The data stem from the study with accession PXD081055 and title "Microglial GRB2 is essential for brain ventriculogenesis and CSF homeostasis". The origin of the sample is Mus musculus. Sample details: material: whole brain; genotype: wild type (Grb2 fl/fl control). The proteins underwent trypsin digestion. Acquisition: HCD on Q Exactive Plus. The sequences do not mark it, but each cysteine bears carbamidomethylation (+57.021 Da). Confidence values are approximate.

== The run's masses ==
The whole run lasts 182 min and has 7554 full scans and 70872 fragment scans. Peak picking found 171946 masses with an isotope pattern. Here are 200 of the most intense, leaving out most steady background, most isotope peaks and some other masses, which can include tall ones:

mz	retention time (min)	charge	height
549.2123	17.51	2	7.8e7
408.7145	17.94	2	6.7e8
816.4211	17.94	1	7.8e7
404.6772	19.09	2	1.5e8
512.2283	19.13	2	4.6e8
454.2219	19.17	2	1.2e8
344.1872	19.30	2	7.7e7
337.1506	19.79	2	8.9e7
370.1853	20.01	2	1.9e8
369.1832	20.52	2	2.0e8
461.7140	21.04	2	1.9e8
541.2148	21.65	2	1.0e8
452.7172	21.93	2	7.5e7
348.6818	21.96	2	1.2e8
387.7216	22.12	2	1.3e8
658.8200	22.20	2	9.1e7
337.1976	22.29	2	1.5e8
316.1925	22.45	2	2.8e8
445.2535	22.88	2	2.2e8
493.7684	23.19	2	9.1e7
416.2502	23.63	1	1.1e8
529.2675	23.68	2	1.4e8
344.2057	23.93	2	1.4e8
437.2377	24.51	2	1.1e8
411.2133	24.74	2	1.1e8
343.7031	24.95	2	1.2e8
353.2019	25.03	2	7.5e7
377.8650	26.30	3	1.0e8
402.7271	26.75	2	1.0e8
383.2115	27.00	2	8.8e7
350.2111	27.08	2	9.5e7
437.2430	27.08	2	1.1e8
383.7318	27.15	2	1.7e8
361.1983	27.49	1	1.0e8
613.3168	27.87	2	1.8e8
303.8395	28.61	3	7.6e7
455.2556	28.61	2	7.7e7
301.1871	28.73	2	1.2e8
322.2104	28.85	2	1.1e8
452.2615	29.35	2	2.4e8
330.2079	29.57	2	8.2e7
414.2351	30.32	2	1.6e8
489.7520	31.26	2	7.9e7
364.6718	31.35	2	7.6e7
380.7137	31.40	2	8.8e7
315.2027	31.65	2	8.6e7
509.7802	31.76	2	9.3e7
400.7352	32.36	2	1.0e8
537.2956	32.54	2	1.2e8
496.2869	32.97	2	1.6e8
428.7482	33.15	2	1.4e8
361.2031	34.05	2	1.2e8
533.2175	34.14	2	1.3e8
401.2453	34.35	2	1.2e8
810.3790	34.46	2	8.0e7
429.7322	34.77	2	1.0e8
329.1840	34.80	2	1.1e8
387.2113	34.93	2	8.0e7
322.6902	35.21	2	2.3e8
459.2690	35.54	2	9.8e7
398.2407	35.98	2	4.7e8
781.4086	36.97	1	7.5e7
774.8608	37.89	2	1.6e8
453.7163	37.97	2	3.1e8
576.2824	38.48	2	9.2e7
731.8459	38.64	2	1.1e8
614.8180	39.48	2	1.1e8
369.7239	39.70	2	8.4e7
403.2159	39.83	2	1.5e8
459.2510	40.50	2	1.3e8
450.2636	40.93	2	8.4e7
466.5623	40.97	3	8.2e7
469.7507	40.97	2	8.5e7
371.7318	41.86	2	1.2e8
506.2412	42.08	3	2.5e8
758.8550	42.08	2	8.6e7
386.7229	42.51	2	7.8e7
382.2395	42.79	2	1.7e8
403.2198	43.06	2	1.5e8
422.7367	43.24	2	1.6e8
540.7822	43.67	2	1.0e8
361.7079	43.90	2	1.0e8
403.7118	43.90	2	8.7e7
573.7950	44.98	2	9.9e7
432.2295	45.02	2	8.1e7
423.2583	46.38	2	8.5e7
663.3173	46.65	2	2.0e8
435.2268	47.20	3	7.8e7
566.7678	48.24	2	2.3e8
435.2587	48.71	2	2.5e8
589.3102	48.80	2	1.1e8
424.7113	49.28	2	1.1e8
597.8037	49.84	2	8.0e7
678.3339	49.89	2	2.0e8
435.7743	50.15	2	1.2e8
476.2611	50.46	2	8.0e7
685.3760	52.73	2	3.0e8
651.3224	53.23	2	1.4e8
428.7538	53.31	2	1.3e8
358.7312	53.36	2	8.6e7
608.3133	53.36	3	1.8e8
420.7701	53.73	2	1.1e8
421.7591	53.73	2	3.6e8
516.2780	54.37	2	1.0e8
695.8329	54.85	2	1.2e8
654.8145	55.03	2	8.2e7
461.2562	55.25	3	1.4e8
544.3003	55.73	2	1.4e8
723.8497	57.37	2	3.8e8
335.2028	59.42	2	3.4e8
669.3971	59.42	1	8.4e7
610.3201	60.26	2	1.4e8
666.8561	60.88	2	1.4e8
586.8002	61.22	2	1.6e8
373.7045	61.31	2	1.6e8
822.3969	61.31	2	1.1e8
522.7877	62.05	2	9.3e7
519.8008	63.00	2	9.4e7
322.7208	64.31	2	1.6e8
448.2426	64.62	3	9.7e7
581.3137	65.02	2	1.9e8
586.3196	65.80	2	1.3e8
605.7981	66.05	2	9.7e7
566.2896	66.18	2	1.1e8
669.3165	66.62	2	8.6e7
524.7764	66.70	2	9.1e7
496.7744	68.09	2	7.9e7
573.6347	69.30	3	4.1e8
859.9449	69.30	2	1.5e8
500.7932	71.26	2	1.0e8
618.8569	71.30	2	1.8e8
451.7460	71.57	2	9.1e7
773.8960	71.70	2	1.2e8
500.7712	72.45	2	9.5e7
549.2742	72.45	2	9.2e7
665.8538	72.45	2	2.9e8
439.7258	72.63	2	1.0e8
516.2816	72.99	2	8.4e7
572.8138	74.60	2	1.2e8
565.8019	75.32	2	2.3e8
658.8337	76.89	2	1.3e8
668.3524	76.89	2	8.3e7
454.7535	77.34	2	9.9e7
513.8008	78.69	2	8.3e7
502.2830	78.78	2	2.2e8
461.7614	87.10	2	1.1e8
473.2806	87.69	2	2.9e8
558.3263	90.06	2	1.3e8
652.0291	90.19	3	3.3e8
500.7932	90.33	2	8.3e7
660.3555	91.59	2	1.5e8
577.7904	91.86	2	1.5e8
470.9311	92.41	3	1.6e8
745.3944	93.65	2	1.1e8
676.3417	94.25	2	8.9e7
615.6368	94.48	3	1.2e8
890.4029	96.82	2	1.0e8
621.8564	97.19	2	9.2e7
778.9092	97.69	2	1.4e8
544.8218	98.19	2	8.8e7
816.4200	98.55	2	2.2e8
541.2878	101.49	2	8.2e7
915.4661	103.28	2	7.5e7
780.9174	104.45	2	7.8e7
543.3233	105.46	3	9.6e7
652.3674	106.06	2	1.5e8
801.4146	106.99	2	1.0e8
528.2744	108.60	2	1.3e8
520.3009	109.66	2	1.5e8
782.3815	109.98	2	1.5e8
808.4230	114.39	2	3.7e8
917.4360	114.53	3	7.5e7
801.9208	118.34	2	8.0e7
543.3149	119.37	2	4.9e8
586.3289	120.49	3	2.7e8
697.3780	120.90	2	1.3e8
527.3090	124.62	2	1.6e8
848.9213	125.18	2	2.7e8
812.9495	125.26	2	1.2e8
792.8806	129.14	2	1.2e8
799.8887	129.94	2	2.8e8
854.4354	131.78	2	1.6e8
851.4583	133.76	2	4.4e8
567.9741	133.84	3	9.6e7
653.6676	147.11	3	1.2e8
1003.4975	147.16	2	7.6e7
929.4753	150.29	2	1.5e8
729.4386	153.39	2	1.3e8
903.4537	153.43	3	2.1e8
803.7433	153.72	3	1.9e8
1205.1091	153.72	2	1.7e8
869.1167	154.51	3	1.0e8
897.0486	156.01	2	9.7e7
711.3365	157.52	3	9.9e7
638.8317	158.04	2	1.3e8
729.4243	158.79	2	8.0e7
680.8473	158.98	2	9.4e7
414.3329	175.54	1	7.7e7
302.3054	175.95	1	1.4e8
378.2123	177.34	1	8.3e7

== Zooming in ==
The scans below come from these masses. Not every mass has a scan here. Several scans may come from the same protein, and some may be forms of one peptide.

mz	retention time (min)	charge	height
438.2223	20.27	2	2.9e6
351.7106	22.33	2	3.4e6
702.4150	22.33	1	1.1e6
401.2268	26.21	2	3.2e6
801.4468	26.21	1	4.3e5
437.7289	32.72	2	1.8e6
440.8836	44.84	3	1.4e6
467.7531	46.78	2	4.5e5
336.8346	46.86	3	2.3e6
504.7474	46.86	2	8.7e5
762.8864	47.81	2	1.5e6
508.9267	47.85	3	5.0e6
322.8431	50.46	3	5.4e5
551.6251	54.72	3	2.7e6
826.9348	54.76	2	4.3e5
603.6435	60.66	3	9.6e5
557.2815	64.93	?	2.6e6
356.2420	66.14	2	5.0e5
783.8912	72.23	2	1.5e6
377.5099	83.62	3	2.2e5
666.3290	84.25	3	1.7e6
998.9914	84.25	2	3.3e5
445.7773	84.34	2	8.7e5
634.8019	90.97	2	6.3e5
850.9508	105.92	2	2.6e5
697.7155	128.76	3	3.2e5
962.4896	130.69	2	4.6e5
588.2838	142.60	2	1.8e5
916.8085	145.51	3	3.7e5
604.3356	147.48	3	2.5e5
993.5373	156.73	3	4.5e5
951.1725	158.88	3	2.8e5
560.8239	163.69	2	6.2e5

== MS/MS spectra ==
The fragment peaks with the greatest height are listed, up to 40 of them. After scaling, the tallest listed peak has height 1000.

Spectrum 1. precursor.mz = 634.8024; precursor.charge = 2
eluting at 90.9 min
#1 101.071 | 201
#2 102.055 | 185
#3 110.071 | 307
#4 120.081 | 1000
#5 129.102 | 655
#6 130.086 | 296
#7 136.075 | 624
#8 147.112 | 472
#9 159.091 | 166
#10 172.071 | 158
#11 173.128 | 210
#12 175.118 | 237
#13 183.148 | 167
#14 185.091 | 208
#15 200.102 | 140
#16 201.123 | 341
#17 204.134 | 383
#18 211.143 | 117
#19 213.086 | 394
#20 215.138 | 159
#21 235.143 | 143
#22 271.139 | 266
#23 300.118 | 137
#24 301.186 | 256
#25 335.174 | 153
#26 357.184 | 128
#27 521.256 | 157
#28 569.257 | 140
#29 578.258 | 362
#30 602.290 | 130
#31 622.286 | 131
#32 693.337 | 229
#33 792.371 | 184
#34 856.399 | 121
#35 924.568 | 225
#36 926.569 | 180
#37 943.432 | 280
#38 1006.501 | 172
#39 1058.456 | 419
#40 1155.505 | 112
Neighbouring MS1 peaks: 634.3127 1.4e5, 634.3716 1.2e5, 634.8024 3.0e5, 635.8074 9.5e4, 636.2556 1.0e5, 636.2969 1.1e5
Fragment annotation: [(147.112, "y(1)"), (204.134, "y(2)"), (335.174, "y(3)"), (521.256, "y(4)"), (693.337, "y(6)"), (856.399, "y(7)"), (943.432, "y(8)"), (1058.456, "y(9)"), (1155.505, "y(10)"), (578.258, "y(10)^2"), (211.143, "b(2)"), (129.102, "y(1)-H2O"), (130.086, "y(1)-NH3"), (569.257, "y(10)-H2O^2"), (183.148, "a(2)"), (185.091, "int. PD-CO"), (213.086, "int. PD"), (300.118, "int. PDS"), (136.075, "Imm-Y"), (159.091, "Imm-W")]
Rank 1: LPDSYATWMGK
Confidence: very strong, 99%

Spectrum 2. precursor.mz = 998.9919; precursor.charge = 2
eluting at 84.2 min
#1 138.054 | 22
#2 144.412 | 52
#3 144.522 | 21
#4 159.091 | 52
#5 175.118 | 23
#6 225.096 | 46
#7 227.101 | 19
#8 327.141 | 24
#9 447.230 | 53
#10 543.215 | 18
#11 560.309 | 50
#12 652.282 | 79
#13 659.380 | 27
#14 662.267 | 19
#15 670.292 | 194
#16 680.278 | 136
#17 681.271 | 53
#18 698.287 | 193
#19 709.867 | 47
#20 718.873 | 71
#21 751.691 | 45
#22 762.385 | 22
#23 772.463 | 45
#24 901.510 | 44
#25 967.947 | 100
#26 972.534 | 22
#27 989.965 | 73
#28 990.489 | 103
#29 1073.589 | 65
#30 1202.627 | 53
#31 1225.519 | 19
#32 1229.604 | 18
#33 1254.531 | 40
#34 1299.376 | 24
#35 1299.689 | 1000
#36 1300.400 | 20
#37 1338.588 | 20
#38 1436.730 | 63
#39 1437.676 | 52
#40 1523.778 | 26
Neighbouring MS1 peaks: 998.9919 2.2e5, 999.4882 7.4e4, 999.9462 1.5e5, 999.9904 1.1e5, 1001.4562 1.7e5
Fragment annotation: [(175.118, "y(1)"), (447.230, "y(4)"), (560.309, "y(5)"), (659.380, "y(6)"), (772.463, "y(7)"), (901.510, "y(8)"), (972.534, "y(9)"), (1073.589, "y(10)"), (1202.627, "y(11)"), (1299.689, "y(12)"), (1436.730, "y(13)"), (718.873, "y(13)^2"), (1523.778, "y(14)"), (762.385, "y(14)^2"), (698.287, "b(6)"), (1225.519, "b(11)"), (1338.588, "b(12)"), (1437.676, "b(13)"), (709.867, "y(13)-H2O^2"), (327.141, "b(3)-H2O"), (543.215, "b(5)-H2O"), (680.278, "b(6)-H2O"), (670.292, "a(6)"), (989.965, "precursor-H2O^2"), (990.489, "precursor-NH3^2"), (225.096, "int. SH"), (227.101, "int. PE"), (159.091, "Imm-W")]
Rank 1: GTWESHPETAELVLSQGR
Confidence: very strong, 99%

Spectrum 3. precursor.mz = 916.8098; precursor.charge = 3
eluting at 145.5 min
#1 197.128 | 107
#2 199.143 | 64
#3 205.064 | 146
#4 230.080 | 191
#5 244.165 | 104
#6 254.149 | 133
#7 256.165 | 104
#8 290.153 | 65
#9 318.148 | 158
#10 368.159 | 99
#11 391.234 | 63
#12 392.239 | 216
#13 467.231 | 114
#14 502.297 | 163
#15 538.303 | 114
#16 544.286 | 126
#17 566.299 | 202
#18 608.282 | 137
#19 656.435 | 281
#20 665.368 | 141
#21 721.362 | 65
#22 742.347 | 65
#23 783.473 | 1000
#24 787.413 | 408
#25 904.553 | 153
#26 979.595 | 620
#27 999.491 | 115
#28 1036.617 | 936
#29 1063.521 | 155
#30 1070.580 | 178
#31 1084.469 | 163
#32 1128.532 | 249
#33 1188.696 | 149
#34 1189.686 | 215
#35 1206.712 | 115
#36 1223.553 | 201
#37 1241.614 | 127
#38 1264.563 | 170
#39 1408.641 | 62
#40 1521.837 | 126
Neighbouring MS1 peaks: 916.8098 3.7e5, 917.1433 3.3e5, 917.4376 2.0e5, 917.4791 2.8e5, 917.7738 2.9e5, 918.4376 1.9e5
Fragment annotation: [(502.297, "y(5)"), (783.473, "y(8)"), (392.239, "y(8)^2"), (979.595, "y(10)"), (1036.617, "y(11)"), (1206.712, "y(13)"), (199.143, "b(2)"), (256.165, "b(3)"), (566.299, "b(5)"), (665.368, "b(6)"), (1084.469, "b(10)"), (1189.686, "y(13)-NH3"), (1264.563, "b(12)-H2O"), (538.303, "a(5)"), (197.128, "int. PV"), (205.064, "int. M[Oxidation]G"), (254.149, "int. GPV"), (318.148, "int. IM[Oxidation]G"), (368.159, "int. GYF"), (467.231, "int. VGYF")]
Rank 1: VVGYFVSGCDPTIM[Oxidation]GIGPVPAINGALK
Confidence: strong, 90%

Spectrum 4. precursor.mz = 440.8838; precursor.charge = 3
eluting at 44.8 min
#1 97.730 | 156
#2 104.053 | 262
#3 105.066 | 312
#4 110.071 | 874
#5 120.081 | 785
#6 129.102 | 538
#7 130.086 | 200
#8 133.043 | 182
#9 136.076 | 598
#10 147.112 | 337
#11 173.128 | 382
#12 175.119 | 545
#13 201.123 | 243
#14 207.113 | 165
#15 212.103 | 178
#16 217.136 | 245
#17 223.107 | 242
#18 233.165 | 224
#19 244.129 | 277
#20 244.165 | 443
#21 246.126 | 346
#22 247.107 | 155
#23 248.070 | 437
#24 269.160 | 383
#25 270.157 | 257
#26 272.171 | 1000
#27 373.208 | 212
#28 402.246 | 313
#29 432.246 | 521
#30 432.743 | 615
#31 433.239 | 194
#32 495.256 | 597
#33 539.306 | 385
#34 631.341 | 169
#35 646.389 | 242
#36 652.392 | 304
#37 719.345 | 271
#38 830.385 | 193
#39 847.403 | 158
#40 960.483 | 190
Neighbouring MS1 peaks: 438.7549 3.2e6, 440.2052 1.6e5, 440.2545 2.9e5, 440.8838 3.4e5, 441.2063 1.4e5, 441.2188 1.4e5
Fragment annotation: [(269.160, "y(2)"), (495.256, "y(4)"), (719.345, "y(6)"), (847.403, "y(7)"), (960.483, "y(8)"), (201.123, "b(2)"), (173.128, "a(2)"), (110.071, "Imm-H"), (133.043, "Imm-C(cam)")]
Rank 1: LSCLQSHPEHI
Confidence: very strong, 99%

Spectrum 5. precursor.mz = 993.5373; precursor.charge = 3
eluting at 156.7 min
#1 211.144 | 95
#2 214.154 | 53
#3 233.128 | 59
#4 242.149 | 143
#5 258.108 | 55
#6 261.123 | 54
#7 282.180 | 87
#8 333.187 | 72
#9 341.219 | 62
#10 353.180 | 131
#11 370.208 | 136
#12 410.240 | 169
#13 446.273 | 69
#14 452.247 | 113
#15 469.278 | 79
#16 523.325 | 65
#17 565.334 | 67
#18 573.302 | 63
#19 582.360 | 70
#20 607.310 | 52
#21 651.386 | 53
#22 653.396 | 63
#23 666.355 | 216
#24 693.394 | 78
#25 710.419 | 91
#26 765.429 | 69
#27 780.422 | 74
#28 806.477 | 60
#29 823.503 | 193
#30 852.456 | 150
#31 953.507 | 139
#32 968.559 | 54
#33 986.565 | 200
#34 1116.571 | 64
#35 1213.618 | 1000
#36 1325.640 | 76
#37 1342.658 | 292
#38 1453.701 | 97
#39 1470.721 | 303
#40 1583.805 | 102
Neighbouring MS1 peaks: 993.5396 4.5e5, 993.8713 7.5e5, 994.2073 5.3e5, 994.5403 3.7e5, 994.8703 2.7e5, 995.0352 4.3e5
Fragment annotation: [(333.187, "y(3)"), (446.273, "y(4)"), (666.355, "y(6)"), (765.429, "y(7)"), (852.456, "y(8)"), (953.507, "y(9)"), (1116.571, "y(10)"), (1213.618, "y(11)"), (607.310, "y(11)^2"), (1342.658, "y(12)"), (1470.721, "y(13)"), (1583.805, "y(14)"), (242.149, "b(2)"), (370.208, "b(3)"), (469.278, "b(4)"), (582.360, "b(5)"), (653.396, "b(6)"), (710.419, "b(7)"), (823.503, "b(8)"), (986.565, "b(9)"), (1325.640, "y(12)-NH3"), (1453.701, "y(13)-NH3"), (353.180, "b(3)-NH3"), (452.247, "b(4)-NH3"), (565.334, "b(5)-NH3"), (693.394, "b(7)-NH3"), (806.477, "b(8)-NH3"), (968.559, "b(9)-H2O"), (214.154, "a(2)"), (211.144, "int. PI"), (233.128, "int. YP-CO"), (258.108, "int. QE"), (261.123, "int. YP"), (282.180, "int. PIA"), (341.219, "int. LQV"), (410.240, "int. PIAQ"), (523.325, "int. PIAQI"), (651.386, "int. PIAQIQ")]
Rank 1: QLQVLAGIYPIAQIQEPYTSVGYLASR
Confidence: very strong, 99%

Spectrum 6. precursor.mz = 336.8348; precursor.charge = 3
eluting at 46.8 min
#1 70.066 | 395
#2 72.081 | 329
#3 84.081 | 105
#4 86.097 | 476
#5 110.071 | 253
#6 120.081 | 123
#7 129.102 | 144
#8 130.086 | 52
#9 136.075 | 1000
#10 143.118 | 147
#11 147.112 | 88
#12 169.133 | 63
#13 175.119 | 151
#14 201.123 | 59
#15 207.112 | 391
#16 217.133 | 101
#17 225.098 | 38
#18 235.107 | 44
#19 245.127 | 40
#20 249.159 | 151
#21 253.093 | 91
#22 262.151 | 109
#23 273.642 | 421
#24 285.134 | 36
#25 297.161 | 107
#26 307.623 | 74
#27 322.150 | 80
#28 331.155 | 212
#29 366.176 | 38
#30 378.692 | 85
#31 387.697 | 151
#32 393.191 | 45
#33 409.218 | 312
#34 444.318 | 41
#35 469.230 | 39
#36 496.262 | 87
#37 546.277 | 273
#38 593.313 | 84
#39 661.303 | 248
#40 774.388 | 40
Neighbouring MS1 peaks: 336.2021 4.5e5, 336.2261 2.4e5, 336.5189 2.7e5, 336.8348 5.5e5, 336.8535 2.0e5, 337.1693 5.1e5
Fragment annotation: [(175.119, "y(1)"), (262.151, "y(2)"), (409.218, "y(3)"), (546.277, "y(4)"), (273.642, "y(4)^2"), (661.303, "y(5)"), (331.155, "y(5)^2"), (774.388, "y(6)"), (387.697, "y(6)^2"), (469.230, "y(7)^2"), (235.107, "b(2)"), (245.127, "y(2)-NH3"), (322.150, "y(5)-H2O^2"), (378.692, "y(6)-H2O^2"), (207.112, "a(2)"), (225.098, "int. DH-CO"), (253.093, "int. DH"), (285.134, "int. HF"), (366.176, "int. LDH"), (86.097, "Imm-L/I"), (110.071, "Imm-H"), (120.081, "Imm-F"), (136.075, "Imm-Y")]
Rank 1: AYLDHFSR
Confidence: very strong, 99%

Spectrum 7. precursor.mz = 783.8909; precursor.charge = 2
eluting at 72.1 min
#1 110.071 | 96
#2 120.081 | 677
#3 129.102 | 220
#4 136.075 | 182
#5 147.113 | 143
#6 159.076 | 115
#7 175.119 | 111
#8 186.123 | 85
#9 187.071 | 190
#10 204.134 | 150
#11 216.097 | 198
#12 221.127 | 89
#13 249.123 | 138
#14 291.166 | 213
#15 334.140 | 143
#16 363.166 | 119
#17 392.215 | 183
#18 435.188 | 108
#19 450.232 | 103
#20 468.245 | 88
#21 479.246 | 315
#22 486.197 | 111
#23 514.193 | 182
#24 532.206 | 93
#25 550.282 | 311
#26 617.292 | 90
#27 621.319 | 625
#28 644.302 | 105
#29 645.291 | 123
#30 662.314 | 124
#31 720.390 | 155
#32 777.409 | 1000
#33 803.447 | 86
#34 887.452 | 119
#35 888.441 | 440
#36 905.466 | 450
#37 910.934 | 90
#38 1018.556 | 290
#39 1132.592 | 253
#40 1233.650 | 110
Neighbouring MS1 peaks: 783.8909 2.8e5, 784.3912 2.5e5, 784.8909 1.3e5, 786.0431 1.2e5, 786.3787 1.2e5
Fragment annotation: [(147.113, "y(1)"), (204.134, "y(2)"), (291.166, "y(3)"), (392.215, "y(4)"), (479.246, "y(5)"), (550.282, "y(6)"), (621.319, "y(7)"), (720.390, "y(8)"), (777.409, "y(9)"), (905.466, "y(10)"), (1018.556, "y(11)"), (1132.592, "y(12)"), (1233.650, "y(13)"), (187.071, "b(2)"), (334.140, "b(3)"), (435.188, "b(4)"), (662.314, "b(6)"), (129.102, "y(1)-H2O"), (186.123, "y(2)-H2O"), (887.452, "y(10)-H2O"), (888.441, "y(10)-NH3"), (532.206, "b(5)-NH3"), (644.302, "b(6)-H2O"), (645.291, "b(6)-NH3"), (159.076, "a(2)"), (216.097, "int. TN"), (221.127, "int. FT-CO"), (249.123, "int. FT"), (363.166, "int. FTN"), (120.081, "Imm-F")]
Rank 1: GEFTNLQGVAASTSGK
Confidence: very strong, 99%

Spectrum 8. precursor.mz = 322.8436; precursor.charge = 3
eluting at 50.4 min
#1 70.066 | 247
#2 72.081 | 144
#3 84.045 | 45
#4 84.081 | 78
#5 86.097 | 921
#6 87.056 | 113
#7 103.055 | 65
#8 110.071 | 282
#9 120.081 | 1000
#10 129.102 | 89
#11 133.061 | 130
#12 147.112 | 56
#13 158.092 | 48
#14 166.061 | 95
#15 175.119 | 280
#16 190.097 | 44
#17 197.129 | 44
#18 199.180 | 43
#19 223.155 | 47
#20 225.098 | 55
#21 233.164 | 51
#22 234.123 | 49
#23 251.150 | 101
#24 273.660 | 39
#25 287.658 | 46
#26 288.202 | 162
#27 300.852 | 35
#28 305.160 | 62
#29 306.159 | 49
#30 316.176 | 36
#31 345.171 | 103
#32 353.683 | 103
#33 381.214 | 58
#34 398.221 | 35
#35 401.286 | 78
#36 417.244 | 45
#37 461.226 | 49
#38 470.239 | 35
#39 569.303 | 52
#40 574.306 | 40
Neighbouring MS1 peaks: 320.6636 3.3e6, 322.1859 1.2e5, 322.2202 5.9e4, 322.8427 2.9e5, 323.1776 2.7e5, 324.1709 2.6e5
Fragment annotation: [(133.061, "y(1)"), (470.239, "y(4)"), (569.303, "y(5)"), (353.683, "y(6)^2"), (398.221, "b(3)"), (345.171, "y(6)-NH3^2"), (233.164, "a(2)"), (223.155, "int. IH-CO"), (225.098, "int. SH"), (251.150, "int. IH"), (461.226, "int. HVSH"), (72.081, "Imm-V"), (86.097, "Imm-L/I"), (87.056, "Imm-N"), (110.071, "Imm-H"), (120.081, "Imm-F")]
Rank 1: FIHVSHLN
Confidence: weak, 55%
Not ruled out: other - weak, 45%

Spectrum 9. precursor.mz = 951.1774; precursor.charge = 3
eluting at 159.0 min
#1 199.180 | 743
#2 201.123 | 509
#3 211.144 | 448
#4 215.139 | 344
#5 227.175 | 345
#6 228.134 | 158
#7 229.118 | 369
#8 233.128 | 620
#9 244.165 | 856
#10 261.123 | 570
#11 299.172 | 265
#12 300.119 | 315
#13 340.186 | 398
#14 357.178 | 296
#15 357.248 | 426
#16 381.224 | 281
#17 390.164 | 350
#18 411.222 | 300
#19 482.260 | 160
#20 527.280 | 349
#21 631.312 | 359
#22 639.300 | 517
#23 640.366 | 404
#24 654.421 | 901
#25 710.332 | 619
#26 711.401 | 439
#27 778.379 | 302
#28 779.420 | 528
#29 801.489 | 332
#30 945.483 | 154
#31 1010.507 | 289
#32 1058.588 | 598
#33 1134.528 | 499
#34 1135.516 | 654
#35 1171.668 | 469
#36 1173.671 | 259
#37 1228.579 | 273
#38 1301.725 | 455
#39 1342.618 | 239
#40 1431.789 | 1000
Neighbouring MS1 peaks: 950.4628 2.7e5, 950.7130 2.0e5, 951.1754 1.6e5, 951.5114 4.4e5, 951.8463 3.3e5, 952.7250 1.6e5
Fragment annotation: [(244.165, "y(2)"), (357.248, "y(3)"), (654.421, "y(6)"), (801.489, "y(7)"), (1058.588, "y(9)"), (1171.668, "y(10)"), (1431.789, "y(12)"), (229.118, "b(2)"), (527.280, "b(6)"), (640.366, "b(7)"), (711.401, "b(8)"), (1010.507, "b(11)"), (201.123, "a(2)"), (211.144, "int. PL"), (228.134, "int. VGA"), (233.128, "int. PY-CO"), (261.123, "int. PY"), (299.172, "int. VGAA"), (300.119, "int. PSD"), (340.186, "int. PLE"), (411.222, "int. PLEA"), (631.312, "int. PYLEQ"), (639.300, "int. PSDPLE"), (778.379, "int. PYLEQF")]
Rank 1: EVVGAALAPSDPLEAPYLEQFPLSLPK
Confidence: strong, 90%

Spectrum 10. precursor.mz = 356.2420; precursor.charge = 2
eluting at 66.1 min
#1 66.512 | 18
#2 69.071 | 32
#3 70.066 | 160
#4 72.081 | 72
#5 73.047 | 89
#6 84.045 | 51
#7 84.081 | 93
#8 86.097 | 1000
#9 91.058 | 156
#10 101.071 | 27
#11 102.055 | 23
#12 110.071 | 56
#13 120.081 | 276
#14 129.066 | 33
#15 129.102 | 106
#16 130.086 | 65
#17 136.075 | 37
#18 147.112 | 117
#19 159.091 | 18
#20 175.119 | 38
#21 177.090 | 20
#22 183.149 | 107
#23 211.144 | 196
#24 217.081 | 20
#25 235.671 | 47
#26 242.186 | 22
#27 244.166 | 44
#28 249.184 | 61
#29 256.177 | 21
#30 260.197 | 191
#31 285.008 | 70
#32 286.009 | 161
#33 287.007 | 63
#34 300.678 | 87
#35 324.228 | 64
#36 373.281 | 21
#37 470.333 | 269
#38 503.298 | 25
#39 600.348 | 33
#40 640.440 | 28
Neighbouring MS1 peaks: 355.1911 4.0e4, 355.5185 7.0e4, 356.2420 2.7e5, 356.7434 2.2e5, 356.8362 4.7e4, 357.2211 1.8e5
Fragment annotation: [(147.112, "y(1)"), (260.197, "y(2)"), (373.281, "y(3)"), (470.333, "y(4)"), (235.671, "y(4)^2"), (640.440, "y(6)"), (129.066, "b(2)"), (129.102, "y(1)-H2O"), (130.086, "y(1)-NH3"), (242.186, "y(2)-H2O"), (101.071, "a(2)"), (183.149, "int. IP-CO"), (211.144, "int. IP"), (324.228, "int. IPI"), (70.066, "Imm-P"), (84.081, "Imm-K-NH3"), (86.097, "Imm-L/I")]
Rank 1: AGIPIIK
Confidence: very strong, 99%

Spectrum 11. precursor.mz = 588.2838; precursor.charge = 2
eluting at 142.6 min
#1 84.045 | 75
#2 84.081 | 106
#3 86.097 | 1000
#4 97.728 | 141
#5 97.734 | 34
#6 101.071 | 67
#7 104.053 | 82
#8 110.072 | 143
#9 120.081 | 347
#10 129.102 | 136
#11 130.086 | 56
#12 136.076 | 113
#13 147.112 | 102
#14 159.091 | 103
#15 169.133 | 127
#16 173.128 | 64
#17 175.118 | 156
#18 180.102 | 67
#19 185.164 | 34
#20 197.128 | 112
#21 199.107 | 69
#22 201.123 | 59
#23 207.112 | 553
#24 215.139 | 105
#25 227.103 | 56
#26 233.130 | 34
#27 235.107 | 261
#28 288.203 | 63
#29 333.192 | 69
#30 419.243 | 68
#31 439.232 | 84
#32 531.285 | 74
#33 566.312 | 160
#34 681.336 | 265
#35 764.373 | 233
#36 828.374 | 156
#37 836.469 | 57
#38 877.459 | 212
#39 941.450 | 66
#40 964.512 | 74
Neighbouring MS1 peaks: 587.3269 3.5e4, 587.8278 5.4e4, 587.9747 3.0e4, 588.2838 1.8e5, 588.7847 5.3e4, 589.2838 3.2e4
Fragment annotation: [(175.118, "y(1)"), (288.203, "y(2)"), (419.243, "y(3)"), (566.312, "y(4)"), (681.336, "y(5)"), (828.374, "y(6)"), (941.450, "y(7)"), (235.107, "b(2)"), (764.373, "y(6)-CH4SO"), (877.459, "y(7)-CH4SO"), (207.112, "a(2)"), (86.097, "Imm-L/I"), (104.053, "Imm-M"), (120.081, "Imm-F")]
Rank 1: SFLM[Oxidation]DFMLR
Confidence: very strong, 99%

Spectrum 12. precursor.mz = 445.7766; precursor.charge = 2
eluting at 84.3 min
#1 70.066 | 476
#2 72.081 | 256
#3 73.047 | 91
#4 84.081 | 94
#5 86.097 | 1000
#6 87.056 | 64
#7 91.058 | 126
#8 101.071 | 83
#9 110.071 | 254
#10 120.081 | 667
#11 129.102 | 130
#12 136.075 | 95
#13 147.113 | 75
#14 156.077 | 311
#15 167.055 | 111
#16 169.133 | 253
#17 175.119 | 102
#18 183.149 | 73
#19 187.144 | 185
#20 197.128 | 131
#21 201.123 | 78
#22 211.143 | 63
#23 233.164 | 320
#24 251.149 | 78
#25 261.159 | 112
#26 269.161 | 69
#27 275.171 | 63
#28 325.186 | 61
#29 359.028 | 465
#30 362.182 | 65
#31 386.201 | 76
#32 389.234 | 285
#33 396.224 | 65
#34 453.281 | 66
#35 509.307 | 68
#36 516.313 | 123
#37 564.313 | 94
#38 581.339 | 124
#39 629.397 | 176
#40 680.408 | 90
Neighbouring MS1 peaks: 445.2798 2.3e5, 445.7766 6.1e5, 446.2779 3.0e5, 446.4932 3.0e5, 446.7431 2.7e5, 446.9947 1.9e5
Fragment annotation: [(156.077, "y(1)"), (269.161, "y(2)"), (453.281, "y(4)"), (581.339, "y(5)"), (680.408, "y(6)"), (389.234, "y(7)^2"), (211.143, "b(2)"), (509.307, "b(5)"), (251.149, "y(2)-H2O"), (564.313, "y(5)-NH3"), (183.149, "a(2)"), (169.133, "int. PV-CO"), (197.128, "int. PV"), (325.186, "int. PVQ"), (396.224, "int. PVQA"), (70.066, "Imm-P"), (72.081, "Imm-V"), (86.097, "Imm-L/I"), (101.071, "Imm-Q"), (110.071, "Imm-H")]
Rank 1: IPVQALLH
Confidence: very strong, 99%

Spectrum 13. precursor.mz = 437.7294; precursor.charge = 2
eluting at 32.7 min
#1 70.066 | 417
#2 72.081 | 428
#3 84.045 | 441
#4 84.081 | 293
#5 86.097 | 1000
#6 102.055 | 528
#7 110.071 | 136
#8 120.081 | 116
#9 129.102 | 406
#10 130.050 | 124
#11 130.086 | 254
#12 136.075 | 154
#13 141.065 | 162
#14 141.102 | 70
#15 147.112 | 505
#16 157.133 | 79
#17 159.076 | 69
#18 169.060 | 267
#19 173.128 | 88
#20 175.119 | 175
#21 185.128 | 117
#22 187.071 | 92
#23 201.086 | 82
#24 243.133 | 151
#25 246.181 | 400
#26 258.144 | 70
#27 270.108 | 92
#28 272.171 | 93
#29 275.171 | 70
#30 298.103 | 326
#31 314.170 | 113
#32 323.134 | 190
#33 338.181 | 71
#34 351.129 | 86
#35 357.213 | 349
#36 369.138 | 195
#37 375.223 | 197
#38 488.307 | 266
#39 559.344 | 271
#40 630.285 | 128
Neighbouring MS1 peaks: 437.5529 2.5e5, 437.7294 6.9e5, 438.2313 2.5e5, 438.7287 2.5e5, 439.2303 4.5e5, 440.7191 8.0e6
Fragment annotation: [(147.112, "y(1)"), (246.181, "y(2)"), (375.223, "y(3)"), (488.307, "y(4)"), (559.344, "y(5)"), (187.071, "b(2)"), (129.102, "y(1)-H2O"), (130.086, "y(1)-NH3"), (357.213, "y(3)-H2O"), (169.060, "b(2)-H2O"), (298.103, "b(3)-H2O"), (369.138, "b(4)-H2O"), (102.055, "a(1)"), (159.076, "a(2)"), (157.133, "int. AL-CO"), (185.128, "int. AL"), (201.086, "int. EA"), (243.133, "int. LE"), (314.170, "int. EAL"), (72.081, "Imm-V"), (84.045, "Imm-E-H2O"), (84.081, "Imm-K-NH3"), (86.097, "Imm-L/I")]
Rank 1: EGEALEVK
Confidence: very strong, 99%

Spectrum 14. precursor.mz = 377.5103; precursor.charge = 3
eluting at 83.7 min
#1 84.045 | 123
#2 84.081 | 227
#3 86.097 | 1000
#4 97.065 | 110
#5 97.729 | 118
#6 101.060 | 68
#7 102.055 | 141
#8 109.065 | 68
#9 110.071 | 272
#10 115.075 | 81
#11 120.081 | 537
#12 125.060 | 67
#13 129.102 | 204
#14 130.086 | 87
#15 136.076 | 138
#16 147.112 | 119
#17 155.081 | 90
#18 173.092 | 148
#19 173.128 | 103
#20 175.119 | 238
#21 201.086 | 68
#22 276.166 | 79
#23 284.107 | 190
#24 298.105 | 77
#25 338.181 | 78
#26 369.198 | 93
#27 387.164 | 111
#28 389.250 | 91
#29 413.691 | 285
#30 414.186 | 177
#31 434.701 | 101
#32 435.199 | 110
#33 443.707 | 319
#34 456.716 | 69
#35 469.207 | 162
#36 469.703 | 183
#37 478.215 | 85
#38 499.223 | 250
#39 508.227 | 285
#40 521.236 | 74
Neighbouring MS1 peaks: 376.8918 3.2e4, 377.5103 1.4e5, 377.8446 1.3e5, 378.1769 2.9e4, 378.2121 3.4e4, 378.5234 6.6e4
Fragment annotation: [(175.119, "y(1)"), (276.166, "y(2)"), (389.250, "y(3)"), (201.086, "b(2)"), (456.716, "y(7)-H2O^2"), (521.236, "y(8)-H2O^2"), (173.092, "a(2)"), (84.045, "Imm-E-H2O"), (86.097, "Imm-L/I"), (102.055, "Imm-E"), (120.081, "Imm-F")]
Rank 1: AELNEFLTR with a calcium ion in place of two protons (+37.947 Da) (unlocalised)
Confidence: weak, 50%
Not ruled out: other - weak, 50%

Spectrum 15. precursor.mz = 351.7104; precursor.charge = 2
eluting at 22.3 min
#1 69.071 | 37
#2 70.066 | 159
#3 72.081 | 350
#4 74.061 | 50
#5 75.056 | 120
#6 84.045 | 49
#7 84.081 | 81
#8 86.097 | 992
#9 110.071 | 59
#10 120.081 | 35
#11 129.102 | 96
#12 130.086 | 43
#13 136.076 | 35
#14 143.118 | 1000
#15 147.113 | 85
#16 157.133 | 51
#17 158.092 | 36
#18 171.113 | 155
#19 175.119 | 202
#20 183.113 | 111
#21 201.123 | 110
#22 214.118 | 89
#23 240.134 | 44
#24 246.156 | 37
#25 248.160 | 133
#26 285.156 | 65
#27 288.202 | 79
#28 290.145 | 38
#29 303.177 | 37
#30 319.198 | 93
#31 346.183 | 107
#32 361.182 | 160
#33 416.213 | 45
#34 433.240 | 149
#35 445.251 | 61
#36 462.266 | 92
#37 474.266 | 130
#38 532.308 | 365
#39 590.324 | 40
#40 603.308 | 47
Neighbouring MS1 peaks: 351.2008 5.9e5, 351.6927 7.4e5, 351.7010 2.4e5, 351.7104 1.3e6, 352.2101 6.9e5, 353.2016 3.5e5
Fragment annotation: [(147.113, "y(1)"), (248.160, "y(2)"), (319.198, "y(3)"), (433.240, "y(4)"), (532.308, "y(5)"), (171.113, "b(2)"), (129.102, "y(1)-H2O"), (130.086, "y(1)-NH3"), (416.213, "y(4)-NH3"), (143.118, "a(2)"), (214.118, "int. VN"), (285.156, "int. VNA"), (72.081, "Imm-V"), (74.061, "Imm-T"), (84.081, "Imm-K-NH3"), (86.097, "Imm-L/I")]
Rank 1: GIVNATK
Confidence: very strong, 99%

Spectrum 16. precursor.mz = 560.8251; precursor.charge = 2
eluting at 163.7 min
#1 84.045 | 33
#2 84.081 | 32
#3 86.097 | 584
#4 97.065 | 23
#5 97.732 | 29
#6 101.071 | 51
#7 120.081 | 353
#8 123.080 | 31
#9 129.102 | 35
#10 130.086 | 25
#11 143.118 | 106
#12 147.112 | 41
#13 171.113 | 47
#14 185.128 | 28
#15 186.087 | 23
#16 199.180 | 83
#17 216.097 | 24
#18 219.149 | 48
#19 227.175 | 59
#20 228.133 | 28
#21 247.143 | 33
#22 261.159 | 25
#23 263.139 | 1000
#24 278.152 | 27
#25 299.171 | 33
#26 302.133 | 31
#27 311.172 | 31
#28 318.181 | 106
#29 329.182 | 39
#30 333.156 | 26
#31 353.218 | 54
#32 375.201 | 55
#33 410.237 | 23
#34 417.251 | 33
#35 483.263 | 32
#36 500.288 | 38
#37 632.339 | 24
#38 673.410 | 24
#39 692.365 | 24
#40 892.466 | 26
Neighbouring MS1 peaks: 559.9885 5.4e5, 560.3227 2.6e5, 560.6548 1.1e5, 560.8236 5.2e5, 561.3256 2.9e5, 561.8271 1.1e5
Fragment annotation: [(263.139, "y(2)"), (171.113, "b(2)"), (318.181, "b(3)"), (417.251, "b(4)"), (632.339, "b(6)"), (143.118, "a(2)"), (199.180, "int. LI-CO"), (216.097, "int. QS"), (219.149, "int. FV-CO"), (227.175, "int. LI"), (228.133, "int. VQ"), (247.143, "int. FV"), (261.159, "int. IF"), (311.172, "int. QSL-H2O"), (329.182, "int. QSL"), (375.201, "int. FVQ"), (84.045, "Imm-Q-NH3"), (86.097, "Imm-L/I"), (101.071, "Imm-Q"), (120.081, "Imm-F")]
Rank 1: GIFVQSLIPF
Confidence: strong, 95%

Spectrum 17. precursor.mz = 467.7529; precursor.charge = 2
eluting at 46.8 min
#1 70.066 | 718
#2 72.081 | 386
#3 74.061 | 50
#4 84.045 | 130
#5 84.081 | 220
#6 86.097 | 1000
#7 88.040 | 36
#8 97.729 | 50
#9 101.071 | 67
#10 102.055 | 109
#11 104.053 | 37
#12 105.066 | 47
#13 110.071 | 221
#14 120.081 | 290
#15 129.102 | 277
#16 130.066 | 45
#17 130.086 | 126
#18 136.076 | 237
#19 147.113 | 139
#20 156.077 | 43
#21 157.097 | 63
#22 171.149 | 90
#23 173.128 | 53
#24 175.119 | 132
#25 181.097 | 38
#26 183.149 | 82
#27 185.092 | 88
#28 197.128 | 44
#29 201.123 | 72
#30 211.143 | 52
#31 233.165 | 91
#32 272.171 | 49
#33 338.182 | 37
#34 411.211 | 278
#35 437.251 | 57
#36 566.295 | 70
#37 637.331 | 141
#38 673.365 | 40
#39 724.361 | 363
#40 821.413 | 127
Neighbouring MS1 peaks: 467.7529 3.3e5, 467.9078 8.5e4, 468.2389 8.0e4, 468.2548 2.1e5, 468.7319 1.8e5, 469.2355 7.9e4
Fragment annotation: [(175.119, "y(1)"), (338.182, "y(2)"), (437.251, "y(3)"), (566.295, "y(4)"), (637.331, "y(5)"), (724.361, "y(6)"), (821.413, "y(7)"), (411.211, "y(7)^2"), (211.143, "b(2)"), (183.149, "a(2)"), (157.097, "int. PS-CO"), (185.092, "int. PS"), (70.066, "Imm-P"), (72.081, "Imm-V"), (84.045, "Imm-E-H2O"), (86.097, "Imm-L/I"), (102.055, "Imm-E"), (136.076, "Imm-Y")]
Rank 1: LPSAEVYR
Confidence: very strong, 99%

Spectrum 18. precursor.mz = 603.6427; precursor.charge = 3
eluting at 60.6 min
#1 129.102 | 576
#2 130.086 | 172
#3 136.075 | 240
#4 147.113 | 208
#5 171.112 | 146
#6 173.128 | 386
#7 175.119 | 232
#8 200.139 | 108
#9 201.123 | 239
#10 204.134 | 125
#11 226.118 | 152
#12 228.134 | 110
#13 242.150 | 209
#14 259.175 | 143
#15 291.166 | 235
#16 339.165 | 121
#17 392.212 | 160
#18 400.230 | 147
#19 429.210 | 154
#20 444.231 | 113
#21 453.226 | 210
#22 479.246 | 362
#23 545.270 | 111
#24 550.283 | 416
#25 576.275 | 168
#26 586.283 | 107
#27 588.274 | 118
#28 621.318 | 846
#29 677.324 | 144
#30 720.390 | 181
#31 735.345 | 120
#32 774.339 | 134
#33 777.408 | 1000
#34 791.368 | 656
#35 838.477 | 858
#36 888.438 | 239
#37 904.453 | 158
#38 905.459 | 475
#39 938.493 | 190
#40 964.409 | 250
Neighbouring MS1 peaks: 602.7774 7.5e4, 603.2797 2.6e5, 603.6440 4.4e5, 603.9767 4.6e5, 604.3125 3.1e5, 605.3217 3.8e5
Relative to scan 7, the neutral mass is about 242.14 Da heavier. Recurring here: scan 7's y(3), y(4), y(5), y(6), y(7), y(8), y(9) and y(10). Moved by the same mass: scan 7's b(2) to 429.210 (b(4) here), b(3) to 576.275 (b(5) here), b(4) to 677.324 (b(6) here), b(6) to 904.453 (b(8) here).
Fragment annotation: [(147.113, "y(1)"), (204.134, "y(2)"), (291.166, "y(3)"), (392.212, "y(4)"), (479.246, "y(5)"), (550.283, "y(6)"), (621.318, "y(7)"), (720.390, "y(8)"), (777.408, "y(9)"), (905.459, "y(10)"), (429.210, "b(4)"), (576.275, "b(5)"), (677.324, "b(6)"), (339.165, "b(6)^2"), (791.368, "b(7)"), (904.453, "b(8)"), (545.270, "b(10)^2"), (129.102, "y(1)-H2O"), (130.086, "y(1)-NH3"), (888.438, "y(10)-NH3"), (444.231, "y(10)-H2O^2"), (226.118, "b(2)-NH3"), (774.339, "b(7)-NH3"), (171.112, "int. VA"), (200.139, "int. NL-CO"), (228.134, "int. NL"), (242.150, "int. LQ")]
Rank 1: NKGEFTNLQGVAASTSGK
Confidence: very strong, 99%

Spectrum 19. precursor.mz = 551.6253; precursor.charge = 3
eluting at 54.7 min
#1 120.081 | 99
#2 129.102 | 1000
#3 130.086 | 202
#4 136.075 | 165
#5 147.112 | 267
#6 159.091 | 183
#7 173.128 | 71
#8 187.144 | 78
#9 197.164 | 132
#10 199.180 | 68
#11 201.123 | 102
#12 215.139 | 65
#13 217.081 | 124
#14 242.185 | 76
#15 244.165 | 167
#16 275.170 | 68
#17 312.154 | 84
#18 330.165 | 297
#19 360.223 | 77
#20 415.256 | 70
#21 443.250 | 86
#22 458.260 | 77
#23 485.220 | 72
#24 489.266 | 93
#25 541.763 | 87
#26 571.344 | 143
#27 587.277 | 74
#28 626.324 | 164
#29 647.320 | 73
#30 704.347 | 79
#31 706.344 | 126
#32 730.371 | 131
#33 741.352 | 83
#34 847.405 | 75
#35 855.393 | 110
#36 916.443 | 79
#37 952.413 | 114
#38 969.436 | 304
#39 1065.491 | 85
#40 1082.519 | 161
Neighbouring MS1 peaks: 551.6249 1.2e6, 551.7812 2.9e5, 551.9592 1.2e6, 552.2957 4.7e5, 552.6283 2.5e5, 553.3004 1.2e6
Fragment annotation: [(147.112, "y(1)"), (360.223, "y(3)"), (489.266, "y(4)"), (626.324, "y(5)"), (741.352, "y(6)"), (855.393, "y(7)"), (969.436, "y(8)"), (485.220, "y(8)^2"), (1082.519, "y(9)"), (541.763, "y(9)^2"), (706.344, "y(12)^2"), (242.185, "b(2)"), (458.260, "b(4)"), (571.344, "b(5)"), (647.320, "b(11)^2"), (704.347, "b(12)^2"), (129.102, "y(1)-H2O"), (130.086, "y(1)-NH3"), (952.413, "y(8)-NH3"), (1065.491, "y(9)-NH3"), (187.144, "int. LT-CO"), (215.139, "int. LT"), (217.081, "int. TD"), (312.154, "int. LTD-H2O"), (330.165, "int. LTD"), (443.250, "int. LTDI")]
Rank 1: KLTDIINNDHENVK
Confidence: very strong, 99%

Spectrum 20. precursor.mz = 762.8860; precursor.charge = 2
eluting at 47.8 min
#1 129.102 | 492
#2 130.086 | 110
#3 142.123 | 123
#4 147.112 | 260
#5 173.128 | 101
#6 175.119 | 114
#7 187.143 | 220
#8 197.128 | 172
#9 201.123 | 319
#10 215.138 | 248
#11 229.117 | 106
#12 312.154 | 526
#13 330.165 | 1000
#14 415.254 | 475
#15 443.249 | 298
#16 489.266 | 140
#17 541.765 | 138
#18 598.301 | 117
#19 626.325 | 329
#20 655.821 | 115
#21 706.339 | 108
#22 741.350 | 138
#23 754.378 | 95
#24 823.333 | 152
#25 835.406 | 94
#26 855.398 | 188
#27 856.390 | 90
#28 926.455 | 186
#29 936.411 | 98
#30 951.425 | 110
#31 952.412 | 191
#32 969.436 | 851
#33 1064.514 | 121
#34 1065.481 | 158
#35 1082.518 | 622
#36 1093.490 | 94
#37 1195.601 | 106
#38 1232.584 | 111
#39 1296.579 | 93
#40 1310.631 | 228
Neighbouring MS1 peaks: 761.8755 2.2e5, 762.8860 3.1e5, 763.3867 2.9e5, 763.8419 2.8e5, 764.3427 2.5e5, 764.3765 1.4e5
Against scan 19, this peptide measures about 128.10 Da lighter. Recurring here: that scan's y(4), y(5), y(6), y(7), y(8), y(9), y(9)^2 and y(12)^2. Moved by the same mass: scan 19's b(4) to 330.165 (b(3) here), b(5) to 443.249 (b(4) here).
Fragment annotation: [(147.112, "y(1)"), (489.266, "y(4)"), (626.325, "y(5)"), (741.350, "y(6)"), (855.398, "y(7)"), (969.436, "y(8)"), (1082.518, "y(9)"), (541.765, "y(9)^2"), (1195.601, "y(10)"), (598.301, "y(10)^2"), (1310.631, "y(11)"), (655.821, "y(11)^2"), (706.339, "y(12)^2"), (215.138, "b(2)"), (330.165, "b(3)"), (443.249, "b(4)"), (129.102, "y(1)-H2O"), (130.086, "y(1)-NH3"), (951.425, "y(8)-H2O"), (952.412, "y(8)-NH3"), (1064.514, "y(9)-H2O"), (197.128, "b(2)-H2O"), (312.154, "b(3)-H2O"), (187.143, "a(2)"), (415.254, "a(4)"), (754.378, "precursor-NH3^2"), (201.123, "int. DI-CO"), (229.117, "int. DI")]
Rank 1: LTDIINNDHENVK
Confidence: very strong, 99%

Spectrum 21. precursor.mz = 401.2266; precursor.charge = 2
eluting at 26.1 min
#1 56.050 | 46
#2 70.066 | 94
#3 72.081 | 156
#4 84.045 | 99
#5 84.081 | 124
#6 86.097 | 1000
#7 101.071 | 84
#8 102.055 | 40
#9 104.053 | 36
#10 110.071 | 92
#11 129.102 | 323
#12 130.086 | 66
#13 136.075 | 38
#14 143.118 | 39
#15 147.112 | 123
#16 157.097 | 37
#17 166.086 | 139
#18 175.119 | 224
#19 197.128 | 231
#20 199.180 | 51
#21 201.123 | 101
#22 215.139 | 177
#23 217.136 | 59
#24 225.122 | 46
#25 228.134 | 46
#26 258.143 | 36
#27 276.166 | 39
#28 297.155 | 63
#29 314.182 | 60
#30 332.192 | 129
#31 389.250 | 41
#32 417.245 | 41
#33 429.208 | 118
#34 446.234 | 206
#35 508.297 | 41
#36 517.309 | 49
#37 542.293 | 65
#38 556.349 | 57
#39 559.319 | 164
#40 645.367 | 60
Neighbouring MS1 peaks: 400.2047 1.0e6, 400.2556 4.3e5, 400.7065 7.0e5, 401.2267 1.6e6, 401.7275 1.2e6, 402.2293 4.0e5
Fragment annotation: [(147.112, "y(1)"), (332.192, "y(3)"), (446.234, "y(4)"), (559.319, "y(5)"), (129.102, "y(1)-H2O"), (130.086, "y(1)-NH3"), (258.143, "y(2)-NH3"), (314.182, "y(3)-H2O"), (429.208, "y(4)-NH3"), (542.293, "y(5)-NH3"), (225.122, "b(2)-H2O"), (102.055, "a(1)"), (215.139, "a(2)"), (228.134, "int. LN"), (84.045, "Imm-E-H2O"), (84.081, "Imm-K-NH3"), (86.097, "Imm-L/I"), (101.071, "Imm-Q")]
Rank 1: ELLNGQK
Confidence: very strong, 99%

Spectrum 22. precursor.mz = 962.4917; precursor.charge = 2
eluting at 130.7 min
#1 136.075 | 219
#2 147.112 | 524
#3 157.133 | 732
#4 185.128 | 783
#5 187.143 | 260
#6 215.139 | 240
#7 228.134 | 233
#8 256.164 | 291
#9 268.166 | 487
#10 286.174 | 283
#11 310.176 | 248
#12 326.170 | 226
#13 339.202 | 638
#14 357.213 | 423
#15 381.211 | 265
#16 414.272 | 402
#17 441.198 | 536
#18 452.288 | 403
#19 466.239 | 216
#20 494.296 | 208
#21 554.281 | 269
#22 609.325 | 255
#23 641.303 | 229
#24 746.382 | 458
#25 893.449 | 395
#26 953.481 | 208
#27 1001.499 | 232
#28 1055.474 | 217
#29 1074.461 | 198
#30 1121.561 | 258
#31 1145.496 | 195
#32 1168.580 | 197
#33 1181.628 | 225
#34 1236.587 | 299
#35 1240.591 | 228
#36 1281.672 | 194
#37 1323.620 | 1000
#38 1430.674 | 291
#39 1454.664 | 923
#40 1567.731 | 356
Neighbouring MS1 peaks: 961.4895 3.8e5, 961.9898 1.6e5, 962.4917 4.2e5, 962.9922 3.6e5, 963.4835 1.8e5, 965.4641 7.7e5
Fragment annotation: [(147.112, "y(1)"), (414.272, "y(4)"), (1001.499, "y(9)"), (326.170, "b(3)"), (441.198, "b(4)"), (554.281, "b(5)"), (1240.591, "y(11)-NH3"), (953.481, "precursor-H2O^2")]
Rank 1: DPLDIIQQGQTDWPAVK
Confidence: strong, 90%

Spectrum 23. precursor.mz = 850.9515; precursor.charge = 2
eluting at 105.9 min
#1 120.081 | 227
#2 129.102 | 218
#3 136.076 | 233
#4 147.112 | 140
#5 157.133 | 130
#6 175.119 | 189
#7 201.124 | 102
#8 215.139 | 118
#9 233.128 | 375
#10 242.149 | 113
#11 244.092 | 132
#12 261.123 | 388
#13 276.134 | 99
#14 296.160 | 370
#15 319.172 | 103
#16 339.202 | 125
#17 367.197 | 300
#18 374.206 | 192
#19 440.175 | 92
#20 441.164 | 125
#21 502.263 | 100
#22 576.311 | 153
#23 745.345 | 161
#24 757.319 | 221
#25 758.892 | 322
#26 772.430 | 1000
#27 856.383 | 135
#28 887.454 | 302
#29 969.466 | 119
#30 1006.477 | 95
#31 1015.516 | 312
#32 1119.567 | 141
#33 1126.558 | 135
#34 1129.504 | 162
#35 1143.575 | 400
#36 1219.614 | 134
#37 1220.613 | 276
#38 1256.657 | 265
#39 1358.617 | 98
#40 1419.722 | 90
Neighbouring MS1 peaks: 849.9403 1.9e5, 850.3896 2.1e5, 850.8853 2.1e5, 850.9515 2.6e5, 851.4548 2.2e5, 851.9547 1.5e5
Fragment annotation: [(175.119, "y(1)"), (319.172, "y(3)"), (576.311, "y(6)"), (772.430, "y(8)"), (887.454, "y(9)"), (1015.516, "y(10)"), (1143.575, "y(11)"), (1256.657, "y(12)"), (1419.722, "y(13)"), (758.892, "y(14)^2"), (1126.558, "y(11)-NH3"), (157.133, "a(2)"), (201.124, "int. LS"), (233.128, "int. PY-CO"), (242.149, "int. LQ"), (244.092, "int. QD"), (261.123, "int. PY"), (374.206, "int. LPY"), (502.263, "int. PYLQ"), (136.076, "Imm-Y")]
Rank 1: ALPYLQQDPVSGLSGR
Confidence: very strong, 99%

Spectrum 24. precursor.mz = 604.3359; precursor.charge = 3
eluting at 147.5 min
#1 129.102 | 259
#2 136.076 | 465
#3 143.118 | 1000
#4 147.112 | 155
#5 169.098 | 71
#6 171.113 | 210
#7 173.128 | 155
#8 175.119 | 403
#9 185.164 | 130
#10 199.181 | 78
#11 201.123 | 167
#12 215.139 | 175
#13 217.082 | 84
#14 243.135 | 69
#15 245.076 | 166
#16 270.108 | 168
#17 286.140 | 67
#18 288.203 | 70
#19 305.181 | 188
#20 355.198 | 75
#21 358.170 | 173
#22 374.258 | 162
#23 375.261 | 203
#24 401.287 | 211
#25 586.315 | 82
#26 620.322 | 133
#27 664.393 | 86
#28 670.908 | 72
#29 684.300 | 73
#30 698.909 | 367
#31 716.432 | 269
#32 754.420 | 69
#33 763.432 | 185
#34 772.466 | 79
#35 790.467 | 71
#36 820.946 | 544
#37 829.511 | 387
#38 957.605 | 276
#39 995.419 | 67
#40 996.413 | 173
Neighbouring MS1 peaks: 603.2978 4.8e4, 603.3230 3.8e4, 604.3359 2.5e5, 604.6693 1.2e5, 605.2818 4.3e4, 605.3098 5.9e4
Fragment annotation: [(175.119, "y(1)"), (288.203, "y(2)"), (401.287, "y(3)"), (716.432, "y(6)"), (829.511, "y(7)"), (957.605, "y(8)"), (698.909, "y(13)^2"), (763.432, "y(14)^2"), (820.946, "y(15)^2"), (171.113, "b(2)"), (286.140, "b(3)"), (586.315, "y(5)-NH3"), (754.420, "y(14)-H2O^2"), (143.118, "a(2)"), (173.128, "int. IS-CO"), (201.123, "int. IS"), (217.082, "int. DE-CO"), (245.076, "int. DE"), (270.108, "int. GPD")]
Rank 1: GIDEGPDGLKLISDIIR
Confidence: very strong, 99%

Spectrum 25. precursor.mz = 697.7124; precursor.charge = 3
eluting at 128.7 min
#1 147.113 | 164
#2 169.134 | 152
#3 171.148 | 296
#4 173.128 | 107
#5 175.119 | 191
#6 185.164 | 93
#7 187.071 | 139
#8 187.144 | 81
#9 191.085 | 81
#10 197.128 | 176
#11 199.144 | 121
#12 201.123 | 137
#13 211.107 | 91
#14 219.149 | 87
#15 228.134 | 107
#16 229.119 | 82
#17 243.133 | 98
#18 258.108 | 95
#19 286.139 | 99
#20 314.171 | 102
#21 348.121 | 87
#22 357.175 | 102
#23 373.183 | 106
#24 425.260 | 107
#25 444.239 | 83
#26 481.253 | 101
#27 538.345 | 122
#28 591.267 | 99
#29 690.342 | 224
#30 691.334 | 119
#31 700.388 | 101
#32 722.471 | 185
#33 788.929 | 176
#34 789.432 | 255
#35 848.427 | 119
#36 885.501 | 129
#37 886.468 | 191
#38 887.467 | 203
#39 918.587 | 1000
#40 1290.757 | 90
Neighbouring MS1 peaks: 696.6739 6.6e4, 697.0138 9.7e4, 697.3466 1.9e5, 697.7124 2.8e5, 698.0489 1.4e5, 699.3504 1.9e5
Fragment annotation: [(175.119, "y(1)"), (425.260, "y(3)"), (538.345, "y(4)"), (722.471, "y(6)"), (918.587, "y(8)"), (1290.757, "y(11)"), (199.144, "b(2)"), (314.171, "b(3)"), (171.148, "a(2)"), (258.108, "int. DAA"), (286.139, "int. VDA"), (357.175, "int. VDAA"), (373.183, "int. PFQ")]
Rank 1: VVDAASSNGPFQPVALLHIR
Confidence: strong, 90%

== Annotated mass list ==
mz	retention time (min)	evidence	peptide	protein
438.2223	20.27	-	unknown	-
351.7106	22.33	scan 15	GIVNATK	Ndufa9
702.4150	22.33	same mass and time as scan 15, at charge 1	GIVNATK	Ndufa9
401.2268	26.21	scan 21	ELLNGQK	Gpd1l
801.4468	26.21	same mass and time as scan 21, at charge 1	ELLNGQK	Gpd1l
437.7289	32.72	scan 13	EGEALEVK	Tomm70
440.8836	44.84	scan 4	LSCLQSHPEHI	Gpd1l
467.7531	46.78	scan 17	LPSAEVYR	Sos1
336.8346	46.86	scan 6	AYLDHFSR	Hsdl1
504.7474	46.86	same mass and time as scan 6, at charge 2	AYLDHFSR	Hsdl1
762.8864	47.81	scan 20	LTDIINNDHENVK	Gpd1l
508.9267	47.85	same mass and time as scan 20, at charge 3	LTDIINNDHENVK	Gpd1l
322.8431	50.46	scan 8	FIHVSHLN (uncertain)	Ndufa9, if the peptide is right
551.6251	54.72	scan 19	KLTDIINNDHENVK	Gpd1l
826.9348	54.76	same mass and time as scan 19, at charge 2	KLTDIINNDHENVK	Gpd1l
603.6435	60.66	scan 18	NKGEFTNLQGVAASTSGK	Trim2
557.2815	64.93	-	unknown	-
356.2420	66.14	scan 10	AGIPIIK	Sos1
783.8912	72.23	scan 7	GEFTNLQGVAASTSGK	Trim2
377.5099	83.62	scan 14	AELNEFLTR with a calcium ion in place of two protons (+37.947 Da); the site is not settled (only a guess)	Rps3, if the peptide is right
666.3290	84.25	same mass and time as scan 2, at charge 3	GTWESHPETAELVLSQGR	Gnl1
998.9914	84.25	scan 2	GTWESHPETAELVLSQGR	Gnl1
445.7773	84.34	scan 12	IPVQALLH	Gnl1
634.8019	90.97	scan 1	LPDSYATWMGK	Pepd
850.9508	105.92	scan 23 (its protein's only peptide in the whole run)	ALPYLQQDPVSGLSGR	Cacna1e (rests on one peptide)
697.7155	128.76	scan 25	VVDAASSNGPFQPVALLHIR	Ppp2r5c
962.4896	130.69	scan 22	DPLDIIQQGQTDWPAVK	Tenm2
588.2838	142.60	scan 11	SFLM[Oxidation]DFMLR	Atl1
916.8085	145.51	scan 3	VVGYFVSGCDPTIM[Oxidation]GIGPVPAINGALK	Acaa2
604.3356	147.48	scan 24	GIDEGPDGLKLISDIIR	Gpd1l
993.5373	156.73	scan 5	QLQVLAGIYPIAQIQEPYTSVGYLASR	Gnl1
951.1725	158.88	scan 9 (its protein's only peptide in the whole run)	EVVGAALAPSDPLEAPYLEQFPLSLPK	Faap100 (rests on one peptide)
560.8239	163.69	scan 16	GIFVQSLIPF	Hsdl1

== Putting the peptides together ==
- Scans 2, 5 and 12: 3 peptides of Guanine nucleotide-binding protein-like 1 (Gnl1, P36916). These scans cover residues 424-458 and 528-545 of its 607 residues.
- Scans 4, 19, 20, 21 and 24: 5 peptides of Glycerol-3-phosphate dehydrogenase 1-like protein (Gpd1l, Q3ULJ0). These scans cover residues 51-64, 123-139, 292-298 and 341-351 of its 351 residues.
- Scans 6 and 16: 2 peptides of Inactive hydroxysteroid dehydrogenase-like protein 1 (Hsdl1, Q8BTX9). These scans cover residues 223-230 and 240-249 of its 330 residues.
- Scans 7 and 18: 2 peptides of Tripartite motif-containing protein 2 (Trim2, Q9ESN6). These scans cover residues 482-499 of its 744 residues.
- Scans 10 and 17: 2 peptides of Son of sevenless homolog 1 (Sos1, Q62245). These scans cover residues 569-576 and 596-602 of its 1319 residues.